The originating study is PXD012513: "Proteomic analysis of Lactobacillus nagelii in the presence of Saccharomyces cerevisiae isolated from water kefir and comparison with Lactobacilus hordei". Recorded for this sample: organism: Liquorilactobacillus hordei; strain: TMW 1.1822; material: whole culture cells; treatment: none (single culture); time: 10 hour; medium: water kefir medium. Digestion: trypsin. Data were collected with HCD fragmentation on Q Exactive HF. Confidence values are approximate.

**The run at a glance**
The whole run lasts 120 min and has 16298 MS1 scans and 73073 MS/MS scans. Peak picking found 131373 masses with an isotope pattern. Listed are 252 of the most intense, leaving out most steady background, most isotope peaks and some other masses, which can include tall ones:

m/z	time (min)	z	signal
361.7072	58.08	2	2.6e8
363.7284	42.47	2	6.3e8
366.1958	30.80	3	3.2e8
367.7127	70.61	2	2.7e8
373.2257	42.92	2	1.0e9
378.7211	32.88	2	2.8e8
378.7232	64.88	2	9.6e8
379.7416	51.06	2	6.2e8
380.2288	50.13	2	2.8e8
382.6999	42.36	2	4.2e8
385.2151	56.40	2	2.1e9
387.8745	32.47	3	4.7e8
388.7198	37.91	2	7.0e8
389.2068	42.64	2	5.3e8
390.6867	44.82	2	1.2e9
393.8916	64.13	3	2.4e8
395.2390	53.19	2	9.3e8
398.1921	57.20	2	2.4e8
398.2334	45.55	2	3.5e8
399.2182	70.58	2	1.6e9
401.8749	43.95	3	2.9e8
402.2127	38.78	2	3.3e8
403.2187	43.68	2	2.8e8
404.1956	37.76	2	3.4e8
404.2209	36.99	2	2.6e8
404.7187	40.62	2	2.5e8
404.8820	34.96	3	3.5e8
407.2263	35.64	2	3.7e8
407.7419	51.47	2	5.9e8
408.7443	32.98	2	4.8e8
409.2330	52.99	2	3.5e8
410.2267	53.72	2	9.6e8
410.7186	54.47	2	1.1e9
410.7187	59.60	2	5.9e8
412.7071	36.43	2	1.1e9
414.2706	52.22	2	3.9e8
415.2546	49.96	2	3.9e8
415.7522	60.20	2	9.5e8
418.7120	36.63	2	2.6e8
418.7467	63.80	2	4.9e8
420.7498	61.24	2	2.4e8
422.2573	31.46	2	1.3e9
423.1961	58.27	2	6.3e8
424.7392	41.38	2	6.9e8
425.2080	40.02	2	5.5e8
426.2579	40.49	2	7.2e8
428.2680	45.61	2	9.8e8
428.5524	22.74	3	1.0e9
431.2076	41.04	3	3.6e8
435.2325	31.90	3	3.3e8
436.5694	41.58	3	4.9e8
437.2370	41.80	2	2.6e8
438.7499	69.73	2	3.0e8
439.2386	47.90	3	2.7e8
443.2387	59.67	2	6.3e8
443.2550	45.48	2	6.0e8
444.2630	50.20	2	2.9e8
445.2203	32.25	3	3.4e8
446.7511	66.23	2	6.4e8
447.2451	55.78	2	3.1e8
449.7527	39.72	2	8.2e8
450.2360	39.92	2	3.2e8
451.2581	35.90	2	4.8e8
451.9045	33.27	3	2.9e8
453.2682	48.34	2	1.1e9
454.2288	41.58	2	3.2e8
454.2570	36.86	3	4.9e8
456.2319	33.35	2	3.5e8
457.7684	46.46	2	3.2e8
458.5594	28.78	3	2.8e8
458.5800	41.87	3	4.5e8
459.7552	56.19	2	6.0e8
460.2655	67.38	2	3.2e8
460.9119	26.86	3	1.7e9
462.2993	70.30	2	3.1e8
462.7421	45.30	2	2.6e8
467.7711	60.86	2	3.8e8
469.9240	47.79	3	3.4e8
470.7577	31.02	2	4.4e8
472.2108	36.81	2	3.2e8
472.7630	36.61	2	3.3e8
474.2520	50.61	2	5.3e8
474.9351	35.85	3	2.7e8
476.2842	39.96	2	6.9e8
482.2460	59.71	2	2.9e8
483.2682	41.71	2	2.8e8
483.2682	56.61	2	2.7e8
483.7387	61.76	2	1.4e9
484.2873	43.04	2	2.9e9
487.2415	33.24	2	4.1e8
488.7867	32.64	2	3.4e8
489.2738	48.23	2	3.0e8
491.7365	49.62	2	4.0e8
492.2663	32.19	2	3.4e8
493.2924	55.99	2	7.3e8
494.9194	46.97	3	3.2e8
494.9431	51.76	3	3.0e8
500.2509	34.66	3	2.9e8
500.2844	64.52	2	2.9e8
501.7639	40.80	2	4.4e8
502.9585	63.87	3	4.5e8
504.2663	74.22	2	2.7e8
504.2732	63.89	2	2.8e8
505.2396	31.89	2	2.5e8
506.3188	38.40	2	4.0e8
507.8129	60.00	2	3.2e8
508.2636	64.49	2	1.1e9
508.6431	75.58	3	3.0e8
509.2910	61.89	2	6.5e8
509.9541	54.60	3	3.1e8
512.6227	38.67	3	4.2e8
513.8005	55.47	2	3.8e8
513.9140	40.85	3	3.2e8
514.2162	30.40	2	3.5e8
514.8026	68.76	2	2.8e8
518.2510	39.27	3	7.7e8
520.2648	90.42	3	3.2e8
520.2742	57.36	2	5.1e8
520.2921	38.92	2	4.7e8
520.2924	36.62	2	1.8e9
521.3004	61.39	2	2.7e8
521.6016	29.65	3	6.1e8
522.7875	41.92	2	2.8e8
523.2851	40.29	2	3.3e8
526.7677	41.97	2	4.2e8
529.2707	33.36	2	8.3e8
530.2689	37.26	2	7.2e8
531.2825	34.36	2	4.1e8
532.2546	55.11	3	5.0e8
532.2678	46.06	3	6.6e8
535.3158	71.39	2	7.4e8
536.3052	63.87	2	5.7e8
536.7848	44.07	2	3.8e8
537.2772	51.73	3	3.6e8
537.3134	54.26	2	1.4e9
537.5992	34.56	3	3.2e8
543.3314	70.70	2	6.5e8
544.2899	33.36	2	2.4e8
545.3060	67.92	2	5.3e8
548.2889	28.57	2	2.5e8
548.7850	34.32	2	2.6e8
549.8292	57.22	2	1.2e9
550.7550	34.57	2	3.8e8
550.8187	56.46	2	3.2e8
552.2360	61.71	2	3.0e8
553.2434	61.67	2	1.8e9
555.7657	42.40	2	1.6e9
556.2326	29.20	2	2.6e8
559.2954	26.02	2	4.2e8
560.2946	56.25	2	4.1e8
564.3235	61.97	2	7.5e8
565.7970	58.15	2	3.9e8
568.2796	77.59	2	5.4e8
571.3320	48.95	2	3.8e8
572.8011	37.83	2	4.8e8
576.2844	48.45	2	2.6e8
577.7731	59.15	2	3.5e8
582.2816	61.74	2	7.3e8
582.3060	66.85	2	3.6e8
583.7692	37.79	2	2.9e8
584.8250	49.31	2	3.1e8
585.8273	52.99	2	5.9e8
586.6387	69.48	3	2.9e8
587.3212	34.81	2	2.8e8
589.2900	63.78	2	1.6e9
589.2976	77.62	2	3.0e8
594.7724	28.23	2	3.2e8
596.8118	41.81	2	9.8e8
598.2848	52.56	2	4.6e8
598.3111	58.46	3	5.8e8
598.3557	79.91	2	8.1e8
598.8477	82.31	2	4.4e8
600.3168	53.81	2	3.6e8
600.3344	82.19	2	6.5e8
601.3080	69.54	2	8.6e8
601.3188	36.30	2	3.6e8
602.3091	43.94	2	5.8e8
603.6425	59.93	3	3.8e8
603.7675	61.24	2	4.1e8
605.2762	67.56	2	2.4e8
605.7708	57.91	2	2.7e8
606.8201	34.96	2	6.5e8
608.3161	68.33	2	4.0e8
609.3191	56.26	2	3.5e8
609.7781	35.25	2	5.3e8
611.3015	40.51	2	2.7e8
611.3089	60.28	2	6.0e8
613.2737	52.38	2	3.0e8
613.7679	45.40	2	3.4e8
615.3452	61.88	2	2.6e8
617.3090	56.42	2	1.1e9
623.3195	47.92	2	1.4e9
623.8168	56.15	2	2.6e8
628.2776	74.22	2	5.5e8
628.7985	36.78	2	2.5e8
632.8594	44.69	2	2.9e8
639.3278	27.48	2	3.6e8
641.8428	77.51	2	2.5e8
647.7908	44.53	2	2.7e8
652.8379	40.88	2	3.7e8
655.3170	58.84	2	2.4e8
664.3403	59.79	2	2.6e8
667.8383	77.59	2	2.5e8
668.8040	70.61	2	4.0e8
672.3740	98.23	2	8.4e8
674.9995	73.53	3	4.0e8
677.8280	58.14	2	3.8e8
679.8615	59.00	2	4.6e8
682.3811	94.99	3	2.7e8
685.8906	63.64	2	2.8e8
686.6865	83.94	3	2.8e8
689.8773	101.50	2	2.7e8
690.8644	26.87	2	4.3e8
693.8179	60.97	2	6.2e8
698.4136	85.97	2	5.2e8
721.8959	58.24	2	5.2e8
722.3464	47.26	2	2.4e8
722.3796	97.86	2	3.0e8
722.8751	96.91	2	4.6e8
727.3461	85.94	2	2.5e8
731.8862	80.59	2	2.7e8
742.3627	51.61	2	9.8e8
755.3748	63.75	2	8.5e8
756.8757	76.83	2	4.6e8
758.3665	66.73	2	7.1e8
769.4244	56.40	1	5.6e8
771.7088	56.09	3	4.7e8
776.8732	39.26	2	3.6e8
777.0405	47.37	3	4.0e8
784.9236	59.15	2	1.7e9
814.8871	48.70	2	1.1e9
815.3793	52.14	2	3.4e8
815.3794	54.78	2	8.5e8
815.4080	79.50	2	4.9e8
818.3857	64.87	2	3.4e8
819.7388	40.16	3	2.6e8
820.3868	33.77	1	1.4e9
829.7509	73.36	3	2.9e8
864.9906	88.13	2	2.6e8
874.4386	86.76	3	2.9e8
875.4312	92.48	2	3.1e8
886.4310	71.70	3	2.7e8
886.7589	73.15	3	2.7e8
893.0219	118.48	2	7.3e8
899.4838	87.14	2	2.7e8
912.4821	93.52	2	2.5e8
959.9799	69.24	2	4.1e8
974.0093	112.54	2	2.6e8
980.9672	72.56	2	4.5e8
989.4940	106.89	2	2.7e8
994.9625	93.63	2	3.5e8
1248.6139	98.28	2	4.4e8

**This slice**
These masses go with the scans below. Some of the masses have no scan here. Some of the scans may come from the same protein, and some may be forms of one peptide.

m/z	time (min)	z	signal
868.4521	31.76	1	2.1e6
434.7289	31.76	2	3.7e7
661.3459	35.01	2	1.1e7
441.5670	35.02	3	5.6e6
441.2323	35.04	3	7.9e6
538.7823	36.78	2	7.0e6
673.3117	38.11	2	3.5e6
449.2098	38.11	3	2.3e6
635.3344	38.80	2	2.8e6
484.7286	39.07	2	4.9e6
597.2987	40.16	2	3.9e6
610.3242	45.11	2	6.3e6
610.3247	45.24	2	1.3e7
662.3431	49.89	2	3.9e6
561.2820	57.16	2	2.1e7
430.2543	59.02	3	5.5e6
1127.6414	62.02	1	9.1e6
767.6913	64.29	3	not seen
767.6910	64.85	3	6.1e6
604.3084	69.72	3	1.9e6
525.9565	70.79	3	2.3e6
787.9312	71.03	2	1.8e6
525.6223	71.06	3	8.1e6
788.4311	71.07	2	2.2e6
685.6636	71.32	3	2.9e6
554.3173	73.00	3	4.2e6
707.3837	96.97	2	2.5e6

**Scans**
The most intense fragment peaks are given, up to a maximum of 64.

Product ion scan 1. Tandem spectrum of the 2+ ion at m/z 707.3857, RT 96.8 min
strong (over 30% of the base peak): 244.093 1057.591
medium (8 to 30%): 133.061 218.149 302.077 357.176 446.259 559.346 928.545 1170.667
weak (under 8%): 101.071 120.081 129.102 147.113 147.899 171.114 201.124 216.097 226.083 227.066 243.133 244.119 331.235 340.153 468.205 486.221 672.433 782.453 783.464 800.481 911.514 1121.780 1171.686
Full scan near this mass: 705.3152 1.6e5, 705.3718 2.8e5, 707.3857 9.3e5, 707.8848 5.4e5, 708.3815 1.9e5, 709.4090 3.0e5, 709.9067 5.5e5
Sequence: DQIEQQIIDLAK (very strong)
From: Arsenate reductase (BSQ49_12590, A0A3S6QSU0, Liquorilactobacillus hordei)
Fragment ions: 147.113 is y1; 218.149 is y2; 331.235 is y3; 446.259 is y4; 559.346 is y5; 672.433 is y6; 800.481 is y7; 928.545 is y8; 1057.591 is y9; 1170.667 is y10; 244.093 is b2; 357.176 is b3; 486.221 is b4; 129.102 is y1-H2O; 201.124 is y2-NH3; 783.464 is y7-NH3; 911.514 is y8-NH3; 226.083 is b2-H2O; 227.066 is b2-NH3; 340.153 is b3-NH3; 468.205 is b4-H2O; 216.097 is a2; 243.133 is IE internal; 101.071 is immonium Q

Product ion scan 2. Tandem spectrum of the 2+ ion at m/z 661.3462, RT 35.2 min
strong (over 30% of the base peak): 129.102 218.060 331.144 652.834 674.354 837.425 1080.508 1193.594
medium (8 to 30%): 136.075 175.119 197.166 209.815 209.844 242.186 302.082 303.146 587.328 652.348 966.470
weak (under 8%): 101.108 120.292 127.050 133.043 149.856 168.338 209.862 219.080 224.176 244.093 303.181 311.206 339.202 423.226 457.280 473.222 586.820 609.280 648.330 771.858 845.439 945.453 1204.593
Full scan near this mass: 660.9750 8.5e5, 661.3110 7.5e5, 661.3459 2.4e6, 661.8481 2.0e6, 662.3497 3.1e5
Sequence: KLNEYSGNLQR (very strong)
From: ATP-dependent protease subunit HslV (hslV, A0A3S6QQ67, Liquorilactobacillus hordei)
Fragment ions: 175.119 is y1; 303.181 is y2; 587.328 is y5; 674.354 is y6; 837.425 is y7; 966.470 is y8; 1080.508 is y9; 1193.594 is y10; 242.186 is b2; 648.330 is b5; 224.176 is b2-H2O; 339.202 is b3-NH3; 101.108 is a1; 652.348 is precursor-H2O^2; 652.834 is precursor-NH3^2; 244.093 is NE internal; 136.075 is immonium Y

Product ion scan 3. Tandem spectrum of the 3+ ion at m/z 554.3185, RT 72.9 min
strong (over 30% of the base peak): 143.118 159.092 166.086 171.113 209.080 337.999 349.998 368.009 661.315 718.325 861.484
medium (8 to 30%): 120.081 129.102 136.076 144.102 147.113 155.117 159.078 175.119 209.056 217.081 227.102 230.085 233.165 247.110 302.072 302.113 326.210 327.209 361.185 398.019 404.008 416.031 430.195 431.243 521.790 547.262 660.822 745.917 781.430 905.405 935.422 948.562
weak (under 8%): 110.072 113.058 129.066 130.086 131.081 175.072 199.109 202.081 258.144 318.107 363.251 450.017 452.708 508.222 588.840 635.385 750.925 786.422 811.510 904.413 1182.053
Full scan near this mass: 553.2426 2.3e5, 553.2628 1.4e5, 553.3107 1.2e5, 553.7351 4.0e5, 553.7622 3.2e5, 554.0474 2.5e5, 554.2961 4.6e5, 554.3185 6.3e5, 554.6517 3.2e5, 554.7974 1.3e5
Sequence: VASAGVEVHGLNPLAVK (moderate)
From: Arsenate reductase (BSQ49_12590, A0A3S6QSU0, Liquorilactobacillus hordei), if the peptide is right
Fragment ions: 147.113 is y1; 811.510 is y8; 948.562 is y9; 588.840 is y11^2; 745.917 is y15^2; 781.430 is y16^2; 171.113 is b2; 258.144 is b3; 129.102 is y1-H2O; 130.086 is y1-NH3; 143.118 is a2; 110.072 is immonium H

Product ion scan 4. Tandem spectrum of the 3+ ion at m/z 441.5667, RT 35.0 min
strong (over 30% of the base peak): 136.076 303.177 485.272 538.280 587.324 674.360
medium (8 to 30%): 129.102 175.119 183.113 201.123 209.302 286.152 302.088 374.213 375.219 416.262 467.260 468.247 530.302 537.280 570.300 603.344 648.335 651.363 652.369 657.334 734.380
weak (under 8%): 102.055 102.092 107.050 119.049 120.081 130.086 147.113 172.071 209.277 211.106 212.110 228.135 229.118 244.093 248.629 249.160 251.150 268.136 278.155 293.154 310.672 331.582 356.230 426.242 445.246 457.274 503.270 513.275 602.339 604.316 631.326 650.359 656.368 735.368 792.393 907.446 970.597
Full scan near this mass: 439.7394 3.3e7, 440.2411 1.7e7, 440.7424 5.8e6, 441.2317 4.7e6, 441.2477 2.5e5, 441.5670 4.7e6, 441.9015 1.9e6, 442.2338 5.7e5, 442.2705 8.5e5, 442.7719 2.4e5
Sequence: KLNEYSGNLQR isolated at M+1 (very strong)
From: ATP-dependent protease subunit HslV (hslV, A0A3S6QQ67, Liquorilactobacillus hordei)
Fragment ions: 175.119 is y1; 303.177 is y2; 416.262 is y3; 530.302 is y4; 587.324 is y5; 674.360 is y6; 356.230 is b3; 485.272 is b4; 648.335 is b5; 735.368 is b6; 792.393 is b7; 286.152 is y2-NH3; 513.275 is y4-NH3; 570.300 is y5-NH3; 657.334 is y6-NH3; 467.260 is b4-H2O; 468.247 is b4-NH3; 457.274 is a4; 172.071 is GN internal; 228.135 is LN internal; 244.093 is NE internal; 102.055 is immonium E; 136.076 is immonium Y

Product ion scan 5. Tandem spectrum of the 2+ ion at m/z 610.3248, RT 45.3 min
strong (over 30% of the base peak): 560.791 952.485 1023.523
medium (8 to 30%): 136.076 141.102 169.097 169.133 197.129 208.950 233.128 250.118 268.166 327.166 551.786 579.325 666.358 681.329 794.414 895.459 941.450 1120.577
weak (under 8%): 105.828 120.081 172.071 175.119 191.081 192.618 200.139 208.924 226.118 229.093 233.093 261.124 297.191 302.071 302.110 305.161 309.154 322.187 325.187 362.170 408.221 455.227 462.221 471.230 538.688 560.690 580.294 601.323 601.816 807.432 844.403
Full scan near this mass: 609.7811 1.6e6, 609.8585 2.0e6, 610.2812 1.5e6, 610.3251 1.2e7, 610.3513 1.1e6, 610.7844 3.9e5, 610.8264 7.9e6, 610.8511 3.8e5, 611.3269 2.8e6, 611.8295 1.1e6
Sequence: VPAGTQSGTVFR (very strong)
From: Chaperone protein DnaJ (dnaJ, A0A3S6QPG2, Liquorilactobacillus hordei)
Fragment ions: 175.119 is y1; 322.187 is y2; 579.325 is y5; 666.358 is y6; 794.414 is y7; 895.459 is y8; 952.485 is y9; 1023.523 is y10; 1120.577 is y11; 560.791 is y11^2; 197.129 is b2; 268.166 is b3; 325.187 is b4; 305.161 is y2-NH3; 551.786 is y11-H2O^2; 408.221 is b5-H2O; 169.133 is a2; 297.191 is a4; 601.323 is precursor-H2O^2; 601.816 is precursor-NH3^2; 141.102 is PA-CO internal; 169.097 is PA internal; 226.118 is PAG internal; 327.166 is PAGT internal; 455.227 is PAGTQ internal; 120.081 is immonium F

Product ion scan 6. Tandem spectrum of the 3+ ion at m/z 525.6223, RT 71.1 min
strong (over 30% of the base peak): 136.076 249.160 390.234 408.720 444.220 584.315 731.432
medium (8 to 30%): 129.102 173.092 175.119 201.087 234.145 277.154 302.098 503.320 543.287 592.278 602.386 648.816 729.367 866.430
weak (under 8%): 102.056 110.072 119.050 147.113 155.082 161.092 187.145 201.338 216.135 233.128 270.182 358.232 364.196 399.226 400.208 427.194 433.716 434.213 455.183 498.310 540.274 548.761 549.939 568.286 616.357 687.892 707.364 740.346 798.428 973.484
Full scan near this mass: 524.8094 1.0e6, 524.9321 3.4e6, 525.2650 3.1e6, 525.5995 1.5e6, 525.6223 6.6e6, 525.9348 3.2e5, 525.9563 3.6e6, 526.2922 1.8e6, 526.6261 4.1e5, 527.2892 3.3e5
Sequence: AEIRNPYEVLGVSK (very strong)
From: Chaperone protein DnaJ (dnaJ, A0A3S6QPG2, Liquorilactobacillus hordei)
Fragment ions: 147.113 is y1; 234.145 is y2; 390.234 is y4; 503.320 is y5; 602.386 is y6; 731.432 is y7; 687.892 is y12^2; 201.087 is b2; 584.315 is b5; 973.484 is b8; 129.102 is y1-H2O; 216.135 is y2-H2O; 173.092 is a2; 270.182 is VLG internal; 399.226 is EVLG internal; 102.056 is immonium E; 136.076 is immonium Y

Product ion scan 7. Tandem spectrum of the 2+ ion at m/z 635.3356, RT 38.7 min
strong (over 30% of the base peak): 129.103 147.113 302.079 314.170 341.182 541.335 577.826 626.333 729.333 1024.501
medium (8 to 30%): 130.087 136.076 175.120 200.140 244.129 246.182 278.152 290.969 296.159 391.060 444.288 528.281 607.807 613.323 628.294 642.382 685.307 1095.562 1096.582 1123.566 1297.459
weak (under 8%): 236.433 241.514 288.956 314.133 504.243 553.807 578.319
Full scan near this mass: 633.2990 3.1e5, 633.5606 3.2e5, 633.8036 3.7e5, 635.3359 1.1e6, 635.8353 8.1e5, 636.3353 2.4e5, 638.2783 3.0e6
Sequence: DRC(+57.02)PVTPPTVK (very strong)
From: Arsenate reductase (BSQ49_12590, A0A3S6QSU0, Liquorilactobacillus hordei)
Fragment ions: 147.113 is y1; 246.182 is y2; 444.288 is y4; 541.335 is y5; 642.382 is y6; 577.826 is y10^2; 628.294 is b5; 729.333 is b6; 1024.501 is b9; 1123.566 is b10; 129.103 is y1-H2O; 130.087 is y1-NH3; 504.243 is b9-NH3^2; 1095.562 is a10; 626.333 is precursor-H2O^2

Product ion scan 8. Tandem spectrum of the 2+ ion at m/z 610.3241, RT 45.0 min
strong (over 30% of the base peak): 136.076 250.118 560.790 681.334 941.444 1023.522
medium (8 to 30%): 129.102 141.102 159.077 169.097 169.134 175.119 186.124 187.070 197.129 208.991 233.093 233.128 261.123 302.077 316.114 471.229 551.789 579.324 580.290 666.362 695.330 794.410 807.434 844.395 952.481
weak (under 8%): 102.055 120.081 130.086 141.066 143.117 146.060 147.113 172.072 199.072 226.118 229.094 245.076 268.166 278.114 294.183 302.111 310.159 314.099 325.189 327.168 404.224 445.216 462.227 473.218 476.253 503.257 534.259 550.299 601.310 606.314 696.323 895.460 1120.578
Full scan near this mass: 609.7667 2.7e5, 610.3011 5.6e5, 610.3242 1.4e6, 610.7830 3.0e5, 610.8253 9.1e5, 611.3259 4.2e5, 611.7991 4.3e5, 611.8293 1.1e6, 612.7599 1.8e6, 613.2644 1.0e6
Same precursor as scan 5 and at about the same time. Shared peaks include scan 5's y5, y6, y7, y8, y9, y10, y11 and y11^2.
Sequence: VPAGTQSGTVFR (very strong)
From: Chaperone protein DnaJ (dnaJ, A0A3S6QPG2, Liquorilactobacillus hordei)
Fragment ions: 175.119 is y1; 579.324 is y5; 666.362 is y6; 794.410 is y7; 895.460 is y8; 952.481 is y9; 1023.522 is y10; 1120.578 is y11; 560.790 is y11^2; 197.129 is b2; 268.166 is b3; 325.189 is b4; 404.224 is y3-NH3; 503.257 is y10-H2O^2; 551.789 is y11-H2O^2; 681.334 is b8-NH3; 169.134 is a2; 601.310 is precursor-H2O^2; 226.118 is PAG internal; 327.168 is PAGT internal; 120.081 is immonium F

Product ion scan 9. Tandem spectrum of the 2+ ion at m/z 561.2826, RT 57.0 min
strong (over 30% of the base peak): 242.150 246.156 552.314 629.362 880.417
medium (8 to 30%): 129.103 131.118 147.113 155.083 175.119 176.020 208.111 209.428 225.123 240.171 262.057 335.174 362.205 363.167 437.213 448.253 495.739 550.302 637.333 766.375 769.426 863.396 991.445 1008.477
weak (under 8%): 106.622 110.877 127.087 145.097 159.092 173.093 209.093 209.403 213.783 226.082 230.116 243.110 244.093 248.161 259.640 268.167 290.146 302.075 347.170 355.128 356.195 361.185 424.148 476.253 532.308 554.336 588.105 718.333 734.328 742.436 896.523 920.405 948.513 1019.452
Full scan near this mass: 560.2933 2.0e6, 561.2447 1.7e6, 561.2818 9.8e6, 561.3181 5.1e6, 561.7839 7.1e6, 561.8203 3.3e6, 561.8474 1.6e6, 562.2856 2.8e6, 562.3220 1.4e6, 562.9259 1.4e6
Sequence: IQNESIFDR (very strong)
From: Chaperone protein DnaJ (dnaJ, A0A3S6QPG2, Liquorilactobacillus hordei)
Fragment ions: 175.119 is y1; 290.146 is y2; 437.213 is y3; 550.302 is y4; 637.333 is y5; 766.375 is y6; 880.417 is y7; 1008.477 is y8; 242.150 is b2; 356.195 is b3; 863.396 is y7-NH3; 991.445 is y8-NH3; 495.739 is y8-H2O^2; 225.123 is b2-NH3; 226.082 is NE-H2O internal; 243.110 is QN internal; 244.093 is NE internal

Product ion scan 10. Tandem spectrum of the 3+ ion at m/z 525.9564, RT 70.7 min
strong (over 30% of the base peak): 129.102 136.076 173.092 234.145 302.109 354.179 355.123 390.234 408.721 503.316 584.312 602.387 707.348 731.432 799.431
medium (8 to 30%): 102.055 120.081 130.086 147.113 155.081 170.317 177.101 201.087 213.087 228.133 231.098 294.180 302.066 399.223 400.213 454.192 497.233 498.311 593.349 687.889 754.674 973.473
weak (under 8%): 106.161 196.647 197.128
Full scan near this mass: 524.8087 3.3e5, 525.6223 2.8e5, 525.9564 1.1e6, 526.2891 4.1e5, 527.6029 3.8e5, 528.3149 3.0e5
Sequence: AEIRNPYEVLGVSK isolated at M+1 (very strong)
From: Chaperone protein DnaJ (dnaJ, A0A3S6QPG2, Liquorilactobacillus hordei)
Fragment ions: 147.113 is y1; 234.145 is y2; 390.234 is y4; 503.316 is y5; 602.387 is y6; 731.432 is y7; 687.889 is y12^2; 201.087 is b2; 584.312 is b5; 973.473 is b8; 129.102 is y1-H2O; 130.086 is y1-NH3; 173.092 is a2; 399.223 is EVLG internal; 102.055 is immonium E; 136.076 is immonium Y

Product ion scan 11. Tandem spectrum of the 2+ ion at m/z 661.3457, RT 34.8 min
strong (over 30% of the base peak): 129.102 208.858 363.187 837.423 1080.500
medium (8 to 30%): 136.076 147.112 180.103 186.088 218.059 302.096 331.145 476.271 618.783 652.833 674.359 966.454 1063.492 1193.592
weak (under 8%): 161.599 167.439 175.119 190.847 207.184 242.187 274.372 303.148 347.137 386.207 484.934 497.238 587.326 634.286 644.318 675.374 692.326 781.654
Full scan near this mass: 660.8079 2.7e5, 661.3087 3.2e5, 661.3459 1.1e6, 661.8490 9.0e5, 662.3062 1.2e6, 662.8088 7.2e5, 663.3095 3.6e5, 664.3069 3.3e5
The same precursor as scan 2 and at about the same time. Recurring here: that scan's b2, y1, y5, y6, y7, y9 and y10.
Sequence: KLNEYSGNLQR (very strong)
From: ATP-dependent protease subunit HslV (hslV, A0A3S6QQ67, Liquorilactobacillus hordei)
Fragment ions: 175.119 is y1; 587.326 is y5; 674.359 is y6; 837.423 is y7; 1080.500 is y9; 1193.592 is y10; 242.187 is b2; 652.833 is precursor-NH3^2; 136.076 is immonium Y

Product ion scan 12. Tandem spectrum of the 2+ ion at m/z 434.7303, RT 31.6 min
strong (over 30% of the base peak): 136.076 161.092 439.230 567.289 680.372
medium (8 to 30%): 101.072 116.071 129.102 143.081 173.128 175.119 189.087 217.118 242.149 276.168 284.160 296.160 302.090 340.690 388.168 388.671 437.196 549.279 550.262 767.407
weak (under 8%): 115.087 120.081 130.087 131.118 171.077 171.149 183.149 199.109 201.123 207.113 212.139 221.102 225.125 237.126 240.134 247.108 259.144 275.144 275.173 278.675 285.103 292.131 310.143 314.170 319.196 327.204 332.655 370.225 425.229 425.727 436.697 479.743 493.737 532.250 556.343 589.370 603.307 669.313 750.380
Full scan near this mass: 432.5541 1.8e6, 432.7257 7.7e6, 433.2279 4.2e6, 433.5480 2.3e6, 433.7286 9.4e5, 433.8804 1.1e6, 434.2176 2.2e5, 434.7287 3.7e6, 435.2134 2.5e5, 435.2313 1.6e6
Sequence: TSIQYTR (very strong)
From: Chaperone protein DnaJ (dnaJ, A0A3S6QPG2, Liquorilactobacillus hordei)
Fragment ions: 175.119 is y1; 276.168 is y2; 439.230 is y3; 567.289 is y4; 680.372 is y5; 340.690 is y5^2; 767.407 is y6; 189.087 is b2; 259.144 is y2-NH3; 549.279 is y4-H2O; 550.262 is y4-NH3; 275.144 is y4-H2O^2; 750.380 is y6-NH3; 171.077 is b2-H2O; 284.160 is b3-H2O; 161.092 is a2; 425.727 is precursor-H2O^2; 173.128 is SI-CO internal; 201.123 is SI internal; 242.149 is IQ internal; 292.131 is QY internal; 101.072 is immonium Q; 136.076 is immonium Y

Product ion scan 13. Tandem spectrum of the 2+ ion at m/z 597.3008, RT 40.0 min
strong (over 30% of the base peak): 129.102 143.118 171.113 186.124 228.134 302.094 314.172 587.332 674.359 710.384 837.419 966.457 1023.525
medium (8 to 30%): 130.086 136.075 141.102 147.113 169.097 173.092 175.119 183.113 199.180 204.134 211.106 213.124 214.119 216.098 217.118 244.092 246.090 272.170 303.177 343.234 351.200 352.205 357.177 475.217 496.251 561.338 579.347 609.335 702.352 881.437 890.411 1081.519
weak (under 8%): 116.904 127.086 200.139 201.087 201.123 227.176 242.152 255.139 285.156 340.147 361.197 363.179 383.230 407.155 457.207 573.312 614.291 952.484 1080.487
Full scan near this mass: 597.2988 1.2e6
Relative to scan 11, this peptide measures about 128.09 Da lighter. Recurring here: scan 11's y1, y5, y6 and y7.
Sequence: LNEYSGNLQR (very strong)
From: ATP-dependent protease subunit HslV (hslV, A0A3S6QQ67, Liquorilactobacillus hordei)
Fragment ions: 175.119 is y1; 303.177 is y2; 587.332 is y5; 674.359 is y6; 837.419 is y7; 966.457 is y8; 228.134 is b2; 357.177 is b3; 475.217 is y8-NH3^2; 211.106 is b2-NH3; 340.147 is b3-NH3; 200.139 is a2; 285.156 is GNL internal; 407.155 is NEY internal; 136.075 is immonium Y
Probable second peptide in the scan: AVANQTIYGTR [z=2] - 171.113 is b2; 242.152 is b3; 496.251 is y4; 609.335 is y5; 710.384 is y6; 952.484 is y8; 1023.525 is y9

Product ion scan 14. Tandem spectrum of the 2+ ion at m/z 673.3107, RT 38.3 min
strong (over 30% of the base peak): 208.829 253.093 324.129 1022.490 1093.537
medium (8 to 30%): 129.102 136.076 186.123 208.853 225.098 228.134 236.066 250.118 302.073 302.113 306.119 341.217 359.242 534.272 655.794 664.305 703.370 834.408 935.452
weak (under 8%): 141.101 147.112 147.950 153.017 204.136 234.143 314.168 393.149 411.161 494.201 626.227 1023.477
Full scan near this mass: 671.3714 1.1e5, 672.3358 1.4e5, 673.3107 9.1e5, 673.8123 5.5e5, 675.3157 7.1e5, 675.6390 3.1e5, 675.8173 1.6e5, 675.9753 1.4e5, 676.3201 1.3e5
Sequence: DHASTMTAGDIAR (very strong)
From: ATP-dependent protease subunit HslV (hslV, A0A3S6QQ67, Liquorilactobacillus hordei)
Fragment ions: 359.242 is y3; 703.370 is y7; 834.408 is y8; 935.452 is y9; 1022.490 is y10; 1093.537 is y11; 253.093 is b2; 324.129 is b3; 411.161 is b4; 494.201 is b10^2; 306.119 is b3-H2O; 393.149 is b4-H2O; 225.098 is a2; 664.305 is precursor-H2O^2

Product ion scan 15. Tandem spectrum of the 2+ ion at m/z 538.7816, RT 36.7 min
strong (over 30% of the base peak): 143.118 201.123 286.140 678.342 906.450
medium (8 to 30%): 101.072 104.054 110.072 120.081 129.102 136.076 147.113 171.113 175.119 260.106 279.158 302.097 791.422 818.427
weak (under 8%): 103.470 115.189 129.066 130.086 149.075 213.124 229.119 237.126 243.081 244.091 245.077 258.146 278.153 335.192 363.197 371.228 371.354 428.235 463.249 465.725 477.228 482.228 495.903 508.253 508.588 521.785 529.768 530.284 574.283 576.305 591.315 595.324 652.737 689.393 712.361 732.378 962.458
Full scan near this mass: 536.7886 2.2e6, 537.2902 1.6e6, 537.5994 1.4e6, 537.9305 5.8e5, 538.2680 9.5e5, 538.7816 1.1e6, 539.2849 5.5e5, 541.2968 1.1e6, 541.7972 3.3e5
Sequence: GIDISQQTSK (very strong)
From: Arsenate reductase (BSQ49_12590, A0A3S6QSU0, Liquorilactobacillus hordei)
Fragment ions: 147.113 is y1; 335.192 is y3; 463.249 is y4; 591.315 is y5; 678.342 is y6; 791.422 is y7; 906.450 is y8; 171.113 is b2; 286.140 is b3; 129.102 is y1-H2O; 130.086 is y1-NH3; 574.283 is y5-NH3; 143.118 is a2; 258.146 is a3; 529.768 is precursor-H2O^2; 201.123 is IS internal; 229.119 is ID internal; 101.072 is immonium Q

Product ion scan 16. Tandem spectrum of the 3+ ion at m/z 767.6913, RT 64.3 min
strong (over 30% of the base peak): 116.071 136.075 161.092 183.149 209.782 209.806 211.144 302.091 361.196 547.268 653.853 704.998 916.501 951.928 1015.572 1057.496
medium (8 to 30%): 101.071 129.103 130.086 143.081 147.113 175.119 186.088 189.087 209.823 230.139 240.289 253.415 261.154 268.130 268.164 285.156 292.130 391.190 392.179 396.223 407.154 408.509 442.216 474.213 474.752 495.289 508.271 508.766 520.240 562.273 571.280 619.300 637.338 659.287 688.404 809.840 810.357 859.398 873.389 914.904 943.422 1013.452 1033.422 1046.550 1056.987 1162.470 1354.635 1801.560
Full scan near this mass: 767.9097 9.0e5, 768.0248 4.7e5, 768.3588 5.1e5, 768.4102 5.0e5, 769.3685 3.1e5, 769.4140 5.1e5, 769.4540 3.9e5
Sequence: STPLGQVVTQQEC(+57.02)DVC(+57.02)HGTGK (strong)
From: Chaperone protein DnaJ (dnaJ, A0A3S6QPG2, Liquorilactobacillus hordei)
Fragment ions: 147.113 is y1; 659.287 is y6; 873.389 is y8; 1033.422 is y9; 1162.470 is y10; 809.840 is y14^2; 859.398 is y15^2; 951.928 is y17^2; 1056.987 is y19^2; 704.998 is y19^3; 189.087 is b2; 129.103 is y1-H2O; 130.086 is y1-NH3; 914.904 is y16-NH3^2; 943.422 is y17-NH3^2; 268.130 is b3-H2O; 161.092 is a2; 101.071 is immonium Q

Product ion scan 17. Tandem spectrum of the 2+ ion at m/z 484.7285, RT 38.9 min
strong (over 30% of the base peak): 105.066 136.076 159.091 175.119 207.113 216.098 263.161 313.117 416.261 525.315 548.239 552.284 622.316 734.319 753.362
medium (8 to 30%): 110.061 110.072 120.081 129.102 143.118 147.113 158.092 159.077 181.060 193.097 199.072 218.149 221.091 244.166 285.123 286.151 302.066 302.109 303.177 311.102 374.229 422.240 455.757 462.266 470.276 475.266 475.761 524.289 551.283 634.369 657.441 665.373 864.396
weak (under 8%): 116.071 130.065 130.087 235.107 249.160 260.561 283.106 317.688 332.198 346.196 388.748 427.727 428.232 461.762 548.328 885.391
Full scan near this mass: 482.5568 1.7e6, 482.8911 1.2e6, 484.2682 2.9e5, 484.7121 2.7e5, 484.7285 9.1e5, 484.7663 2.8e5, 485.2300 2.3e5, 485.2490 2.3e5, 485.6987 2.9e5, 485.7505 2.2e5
Sequence: SQMAEGFAK (very strong)
From: Arsenate reductase (BSQ49_12590, A0A3S6QSU0, Liquorilactobacillus hordei)
Fragment ions: 147.113 is y1; 218.149 is y2; 422.240 is y4; 551.283 is y5; 622.316 is y6; 753.362 is y7; 216.098 is b2; 129.102 is y1-H2O; 130.087 is y1-NH3; 864.396 is y8-NH3; 199.072 is b2-NH3; 120.081 is immonium F

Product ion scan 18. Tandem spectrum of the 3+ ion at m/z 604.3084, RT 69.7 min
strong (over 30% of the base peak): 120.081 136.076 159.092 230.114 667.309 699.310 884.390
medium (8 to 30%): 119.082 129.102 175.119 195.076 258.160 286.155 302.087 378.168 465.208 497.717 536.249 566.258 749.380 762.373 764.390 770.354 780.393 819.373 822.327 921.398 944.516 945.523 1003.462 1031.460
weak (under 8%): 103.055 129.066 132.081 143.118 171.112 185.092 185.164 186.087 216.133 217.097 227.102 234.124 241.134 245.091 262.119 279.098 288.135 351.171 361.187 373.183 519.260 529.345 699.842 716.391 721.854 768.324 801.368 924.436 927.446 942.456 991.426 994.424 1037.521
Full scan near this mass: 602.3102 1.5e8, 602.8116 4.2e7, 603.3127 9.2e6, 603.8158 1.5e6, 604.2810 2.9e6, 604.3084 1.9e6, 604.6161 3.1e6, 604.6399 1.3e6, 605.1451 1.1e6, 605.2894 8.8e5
Sequence: unknown
A peptide near this m/z would explain some peaks: RTDYYANFLTTNM(+15.99)GK [z=3] - 351.171 is y3; 373.183 is b3; 536.249 is b4; 566.258 is y5; 667.309 is y6; 699.310 is b5; 780.393 is y7; 884.390 is b7; 1031.460 is b8

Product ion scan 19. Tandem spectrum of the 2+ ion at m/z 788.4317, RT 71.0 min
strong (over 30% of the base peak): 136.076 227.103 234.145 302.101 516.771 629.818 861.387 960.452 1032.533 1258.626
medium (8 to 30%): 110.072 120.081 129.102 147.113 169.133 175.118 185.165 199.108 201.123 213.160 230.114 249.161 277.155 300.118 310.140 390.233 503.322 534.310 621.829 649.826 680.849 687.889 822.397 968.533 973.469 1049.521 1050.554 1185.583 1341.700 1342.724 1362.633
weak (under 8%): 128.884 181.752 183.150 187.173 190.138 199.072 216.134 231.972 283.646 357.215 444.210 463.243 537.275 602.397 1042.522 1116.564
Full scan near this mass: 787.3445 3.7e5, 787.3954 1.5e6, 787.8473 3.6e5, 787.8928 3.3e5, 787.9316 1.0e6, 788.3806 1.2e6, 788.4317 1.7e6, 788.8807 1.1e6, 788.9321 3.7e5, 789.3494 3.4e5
Sequence: AEIRNPYEVLGVSK isolated at M+1 (very strong)
From: Chaperone protein DnaJ (dnaJ, A0A3S6QPG2, Liquorilactobacillus hordei)
Fragment ions: 147.113 is y1; 234.145 is y2; 390.233 is y4; 503.322 is y5; 602.397 is y6; 687.889 is y12^2; 973.469 is b8; 621.829 is b11^2; 1341.700 is b12; 129.102 is y1-H2O; 216.134 is y2-H2O; 357.215 is y7-H2O^2; 136.076 is immonium Y

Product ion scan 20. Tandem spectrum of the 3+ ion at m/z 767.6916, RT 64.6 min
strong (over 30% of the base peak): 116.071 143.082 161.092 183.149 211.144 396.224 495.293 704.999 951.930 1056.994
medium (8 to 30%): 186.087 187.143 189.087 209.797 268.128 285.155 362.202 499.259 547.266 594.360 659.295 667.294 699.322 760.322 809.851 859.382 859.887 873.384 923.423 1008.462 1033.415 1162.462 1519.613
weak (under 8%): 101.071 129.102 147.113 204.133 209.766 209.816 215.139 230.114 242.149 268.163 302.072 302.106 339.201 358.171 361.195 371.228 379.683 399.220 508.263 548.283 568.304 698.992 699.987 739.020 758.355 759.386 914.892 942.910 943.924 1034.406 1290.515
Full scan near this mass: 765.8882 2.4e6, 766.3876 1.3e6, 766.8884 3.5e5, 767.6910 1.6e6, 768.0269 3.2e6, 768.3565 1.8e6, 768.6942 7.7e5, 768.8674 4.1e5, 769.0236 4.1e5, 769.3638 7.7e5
Same precursor as scan 16 and at about the same time. Recurring here: that scan's y8, y9, y10, y14^2, y15^2, y17^2, y19^2 and y19^3.
Sequence: STPLGQVVTQQEC(+57.02)DVC(+57.02)HGTGK (very strong)
From: Chaperone protein DnaJ (dnaJ, A0A3S6QPG2, Liquorilactobacillus hordei)
Fragment ions: 147.113 is y1; 204.133 is y2; 362.202 is y4; 499.259 is y5; 659.295 is y6; 758.355 is y7; 379.683 is y7^2; 873.384 is y8; 1033.415 is y9; 1162.462 is y10; 1290.515 is y11; 1519.613 is y13; 760.322 is y13^2; 809.851 is y14^2; 859.382 is y15^2; 923.423 is y16^2; 951.930 is y17^2; 1008.462 is y18^2; 1056.994 is y19^2; 704.999 is y19^3; 189.087 is b2; 399.220 is b4; 129.102 is y1-H2O; 914.892 is y16-NH3^2; 942.910 is y17-H2O^2; 268.128 is b3-H2O; 161.092 is a2; 371.228 is a4; 183.149 is PL-CO internal; 186.087 is GQ internal; 211.144 is PL internal; 230.114 is TQ internal; 268.163 is PLG internal; 285.155 is GQV internal; 358.171 is TQQ internal; 396.224 is PLGQ internal; 495.293 is PLGQV internal; 594.360 is PLGQVV internal; 101.071 is immonium Q; 859.887 is y15^2 13C

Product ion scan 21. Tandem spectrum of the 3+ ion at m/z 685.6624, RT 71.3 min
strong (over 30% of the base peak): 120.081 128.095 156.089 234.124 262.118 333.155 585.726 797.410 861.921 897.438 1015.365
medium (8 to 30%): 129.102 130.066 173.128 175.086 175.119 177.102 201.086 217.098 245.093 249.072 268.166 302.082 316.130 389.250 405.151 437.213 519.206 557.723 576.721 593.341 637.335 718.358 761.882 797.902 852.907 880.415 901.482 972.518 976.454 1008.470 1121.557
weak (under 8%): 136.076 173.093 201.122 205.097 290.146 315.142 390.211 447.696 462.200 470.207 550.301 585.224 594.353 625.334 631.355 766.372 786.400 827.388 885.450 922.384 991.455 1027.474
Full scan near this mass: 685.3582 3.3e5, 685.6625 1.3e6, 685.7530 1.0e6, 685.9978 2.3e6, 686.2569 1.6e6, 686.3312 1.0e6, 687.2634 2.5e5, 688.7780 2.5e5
Compared with scan 9, this peptide measures about 933.41 Da heavier. Shared peaks include that scan's y1, y2, y3, y4, y5, y6, y7 and y8.
Sequence: NFAEASGEKIQNESIFDR (very strong)
From: Chaperone protein DnaJ (dnaJ, A0A3S6QPG2, Liquorilactobacillus hordei)
Fragment ions: 175.119 is y1; 290.146 is y2; 437.213 is y3; 550.301 is y4; 637.335 is y5; 766.372 is y6; 880.415 is y7; 1008.470 is y8; 1121.557 is y9; 625.334 is y10^2; 718.358 is y12^2; 761.882 is y13^2; 797.410 is y14^2; 861.921 is y15^2; 897.438 is y16^2; 262.118 is b2; 333.155 is b3; 462.200 is b4; 991.455 is y8-NH3; 852.907 is y15-H2O^2; 245.093 is b2-NH3; 315.142 is b3-H2O; 316.130 is b3-NH3; 234.124 is a2; 173.093 is AE-CO internal; 173.128 is SI-CO internal; 201.086 is AE internal; 201.122 is SI internal; 120.081 is immonium F

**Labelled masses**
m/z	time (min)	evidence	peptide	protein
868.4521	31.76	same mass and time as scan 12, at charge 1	TSIQYTR	dnaJ
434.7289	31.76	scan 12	TSIQYTR	dnaJ
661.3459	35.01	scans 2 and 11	KLNEYSGNLQR	hslV
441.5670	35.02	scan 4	KLNEYSGNLQR isolated at M+1	hslV
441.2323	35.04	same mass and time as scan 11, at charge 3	KLNEYSGNLQR	hslV
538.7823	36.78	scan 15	GIDISQQTSK	Arsenate reductase (A0A3S6QSU0)
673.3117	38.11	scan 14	DHASTMTAGDIAR	hslV
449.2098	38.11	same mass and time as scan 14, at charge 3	DHASTMTAGDIAR	hslV
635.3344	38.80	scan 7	DRC(+57.02)PVTPPTVK	Arsenate reductase (A0A3S6QSU0)
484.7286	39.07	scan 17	SQMAEGFAK	Arsenate reductase (A0A3S6QSU0)
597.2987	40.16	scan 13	LNEYSGNLQR	hslV
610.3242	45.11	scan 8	VPAGTQSGTVFR	dnaJ
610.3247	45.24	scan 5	VPAGTQSGTVFR	dnaJ
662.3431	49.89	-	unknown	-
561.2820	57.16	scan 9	IQNESIFDR	dnaJ
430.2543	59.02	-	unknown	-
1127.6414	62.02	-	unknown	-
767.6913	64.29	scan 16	STPLGQVVTQQEC(+57.02)DVC(+57.02)HGTGK	dnaJ
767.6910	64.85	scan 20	STPLGQVVTQQEC(+57.02)DVC(+57.02)HGTGK	dnaJ
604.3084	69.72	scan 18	unknown	-
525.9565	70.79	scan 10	AEIRNPYEVLGVSK isolated at M+1	dnaJ
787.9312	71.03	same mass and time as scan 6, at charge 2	AEIRNPYEVLGVSK	dnaJ
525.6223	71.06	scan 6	AEIRNPYEVLGVSK	dnaJ
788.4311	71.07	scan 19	AEIRNPYEVLGVSK isolated at M+1	dnaJ
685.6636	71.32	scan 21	NFAEASGEKIQNESIFDR	dnaJ
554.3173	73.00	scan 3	VASAGVEVHGLNPLAVK (uncertain)	Arsenate reductase (A0A3S6QSU0), if the peptide is right
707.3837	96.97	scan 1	DQIEQQIIDLAK	Arsenate reductase (A0A3S6QSU0)

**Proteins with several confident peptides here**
- Scans 1, 7, 15 and 17: 4 peptides of Arsenate reductase (BSQ49_12590, A0A3S6QSU0, Liquorilactobacillus hordei). These scans cover residues 15-23, 54-63, 85-95 and 123-134 of its 138 residues. Scan 3 may belong here too.
- Scans 2, 4, 11, 13 and 14: 3 peptides of ATP-dependent protease subunit HslV (hslV, A0A3S6QQ67, Liquorilactobacillus hordei). These scans cover residues 72-82 and 147-159 of its 181 residues.
- Scans 5, 6, 8, 9, 10, 12, 16, 19, 20 and 21: 6 peptides of Chaperone protein DnaJ (dnaJ, A0A3S6QPG2, Liquorilactobacillus hordei). These scans cover residues 2-15, 144-150, 185-205, 307-318 and 357-374 of its 380 residues.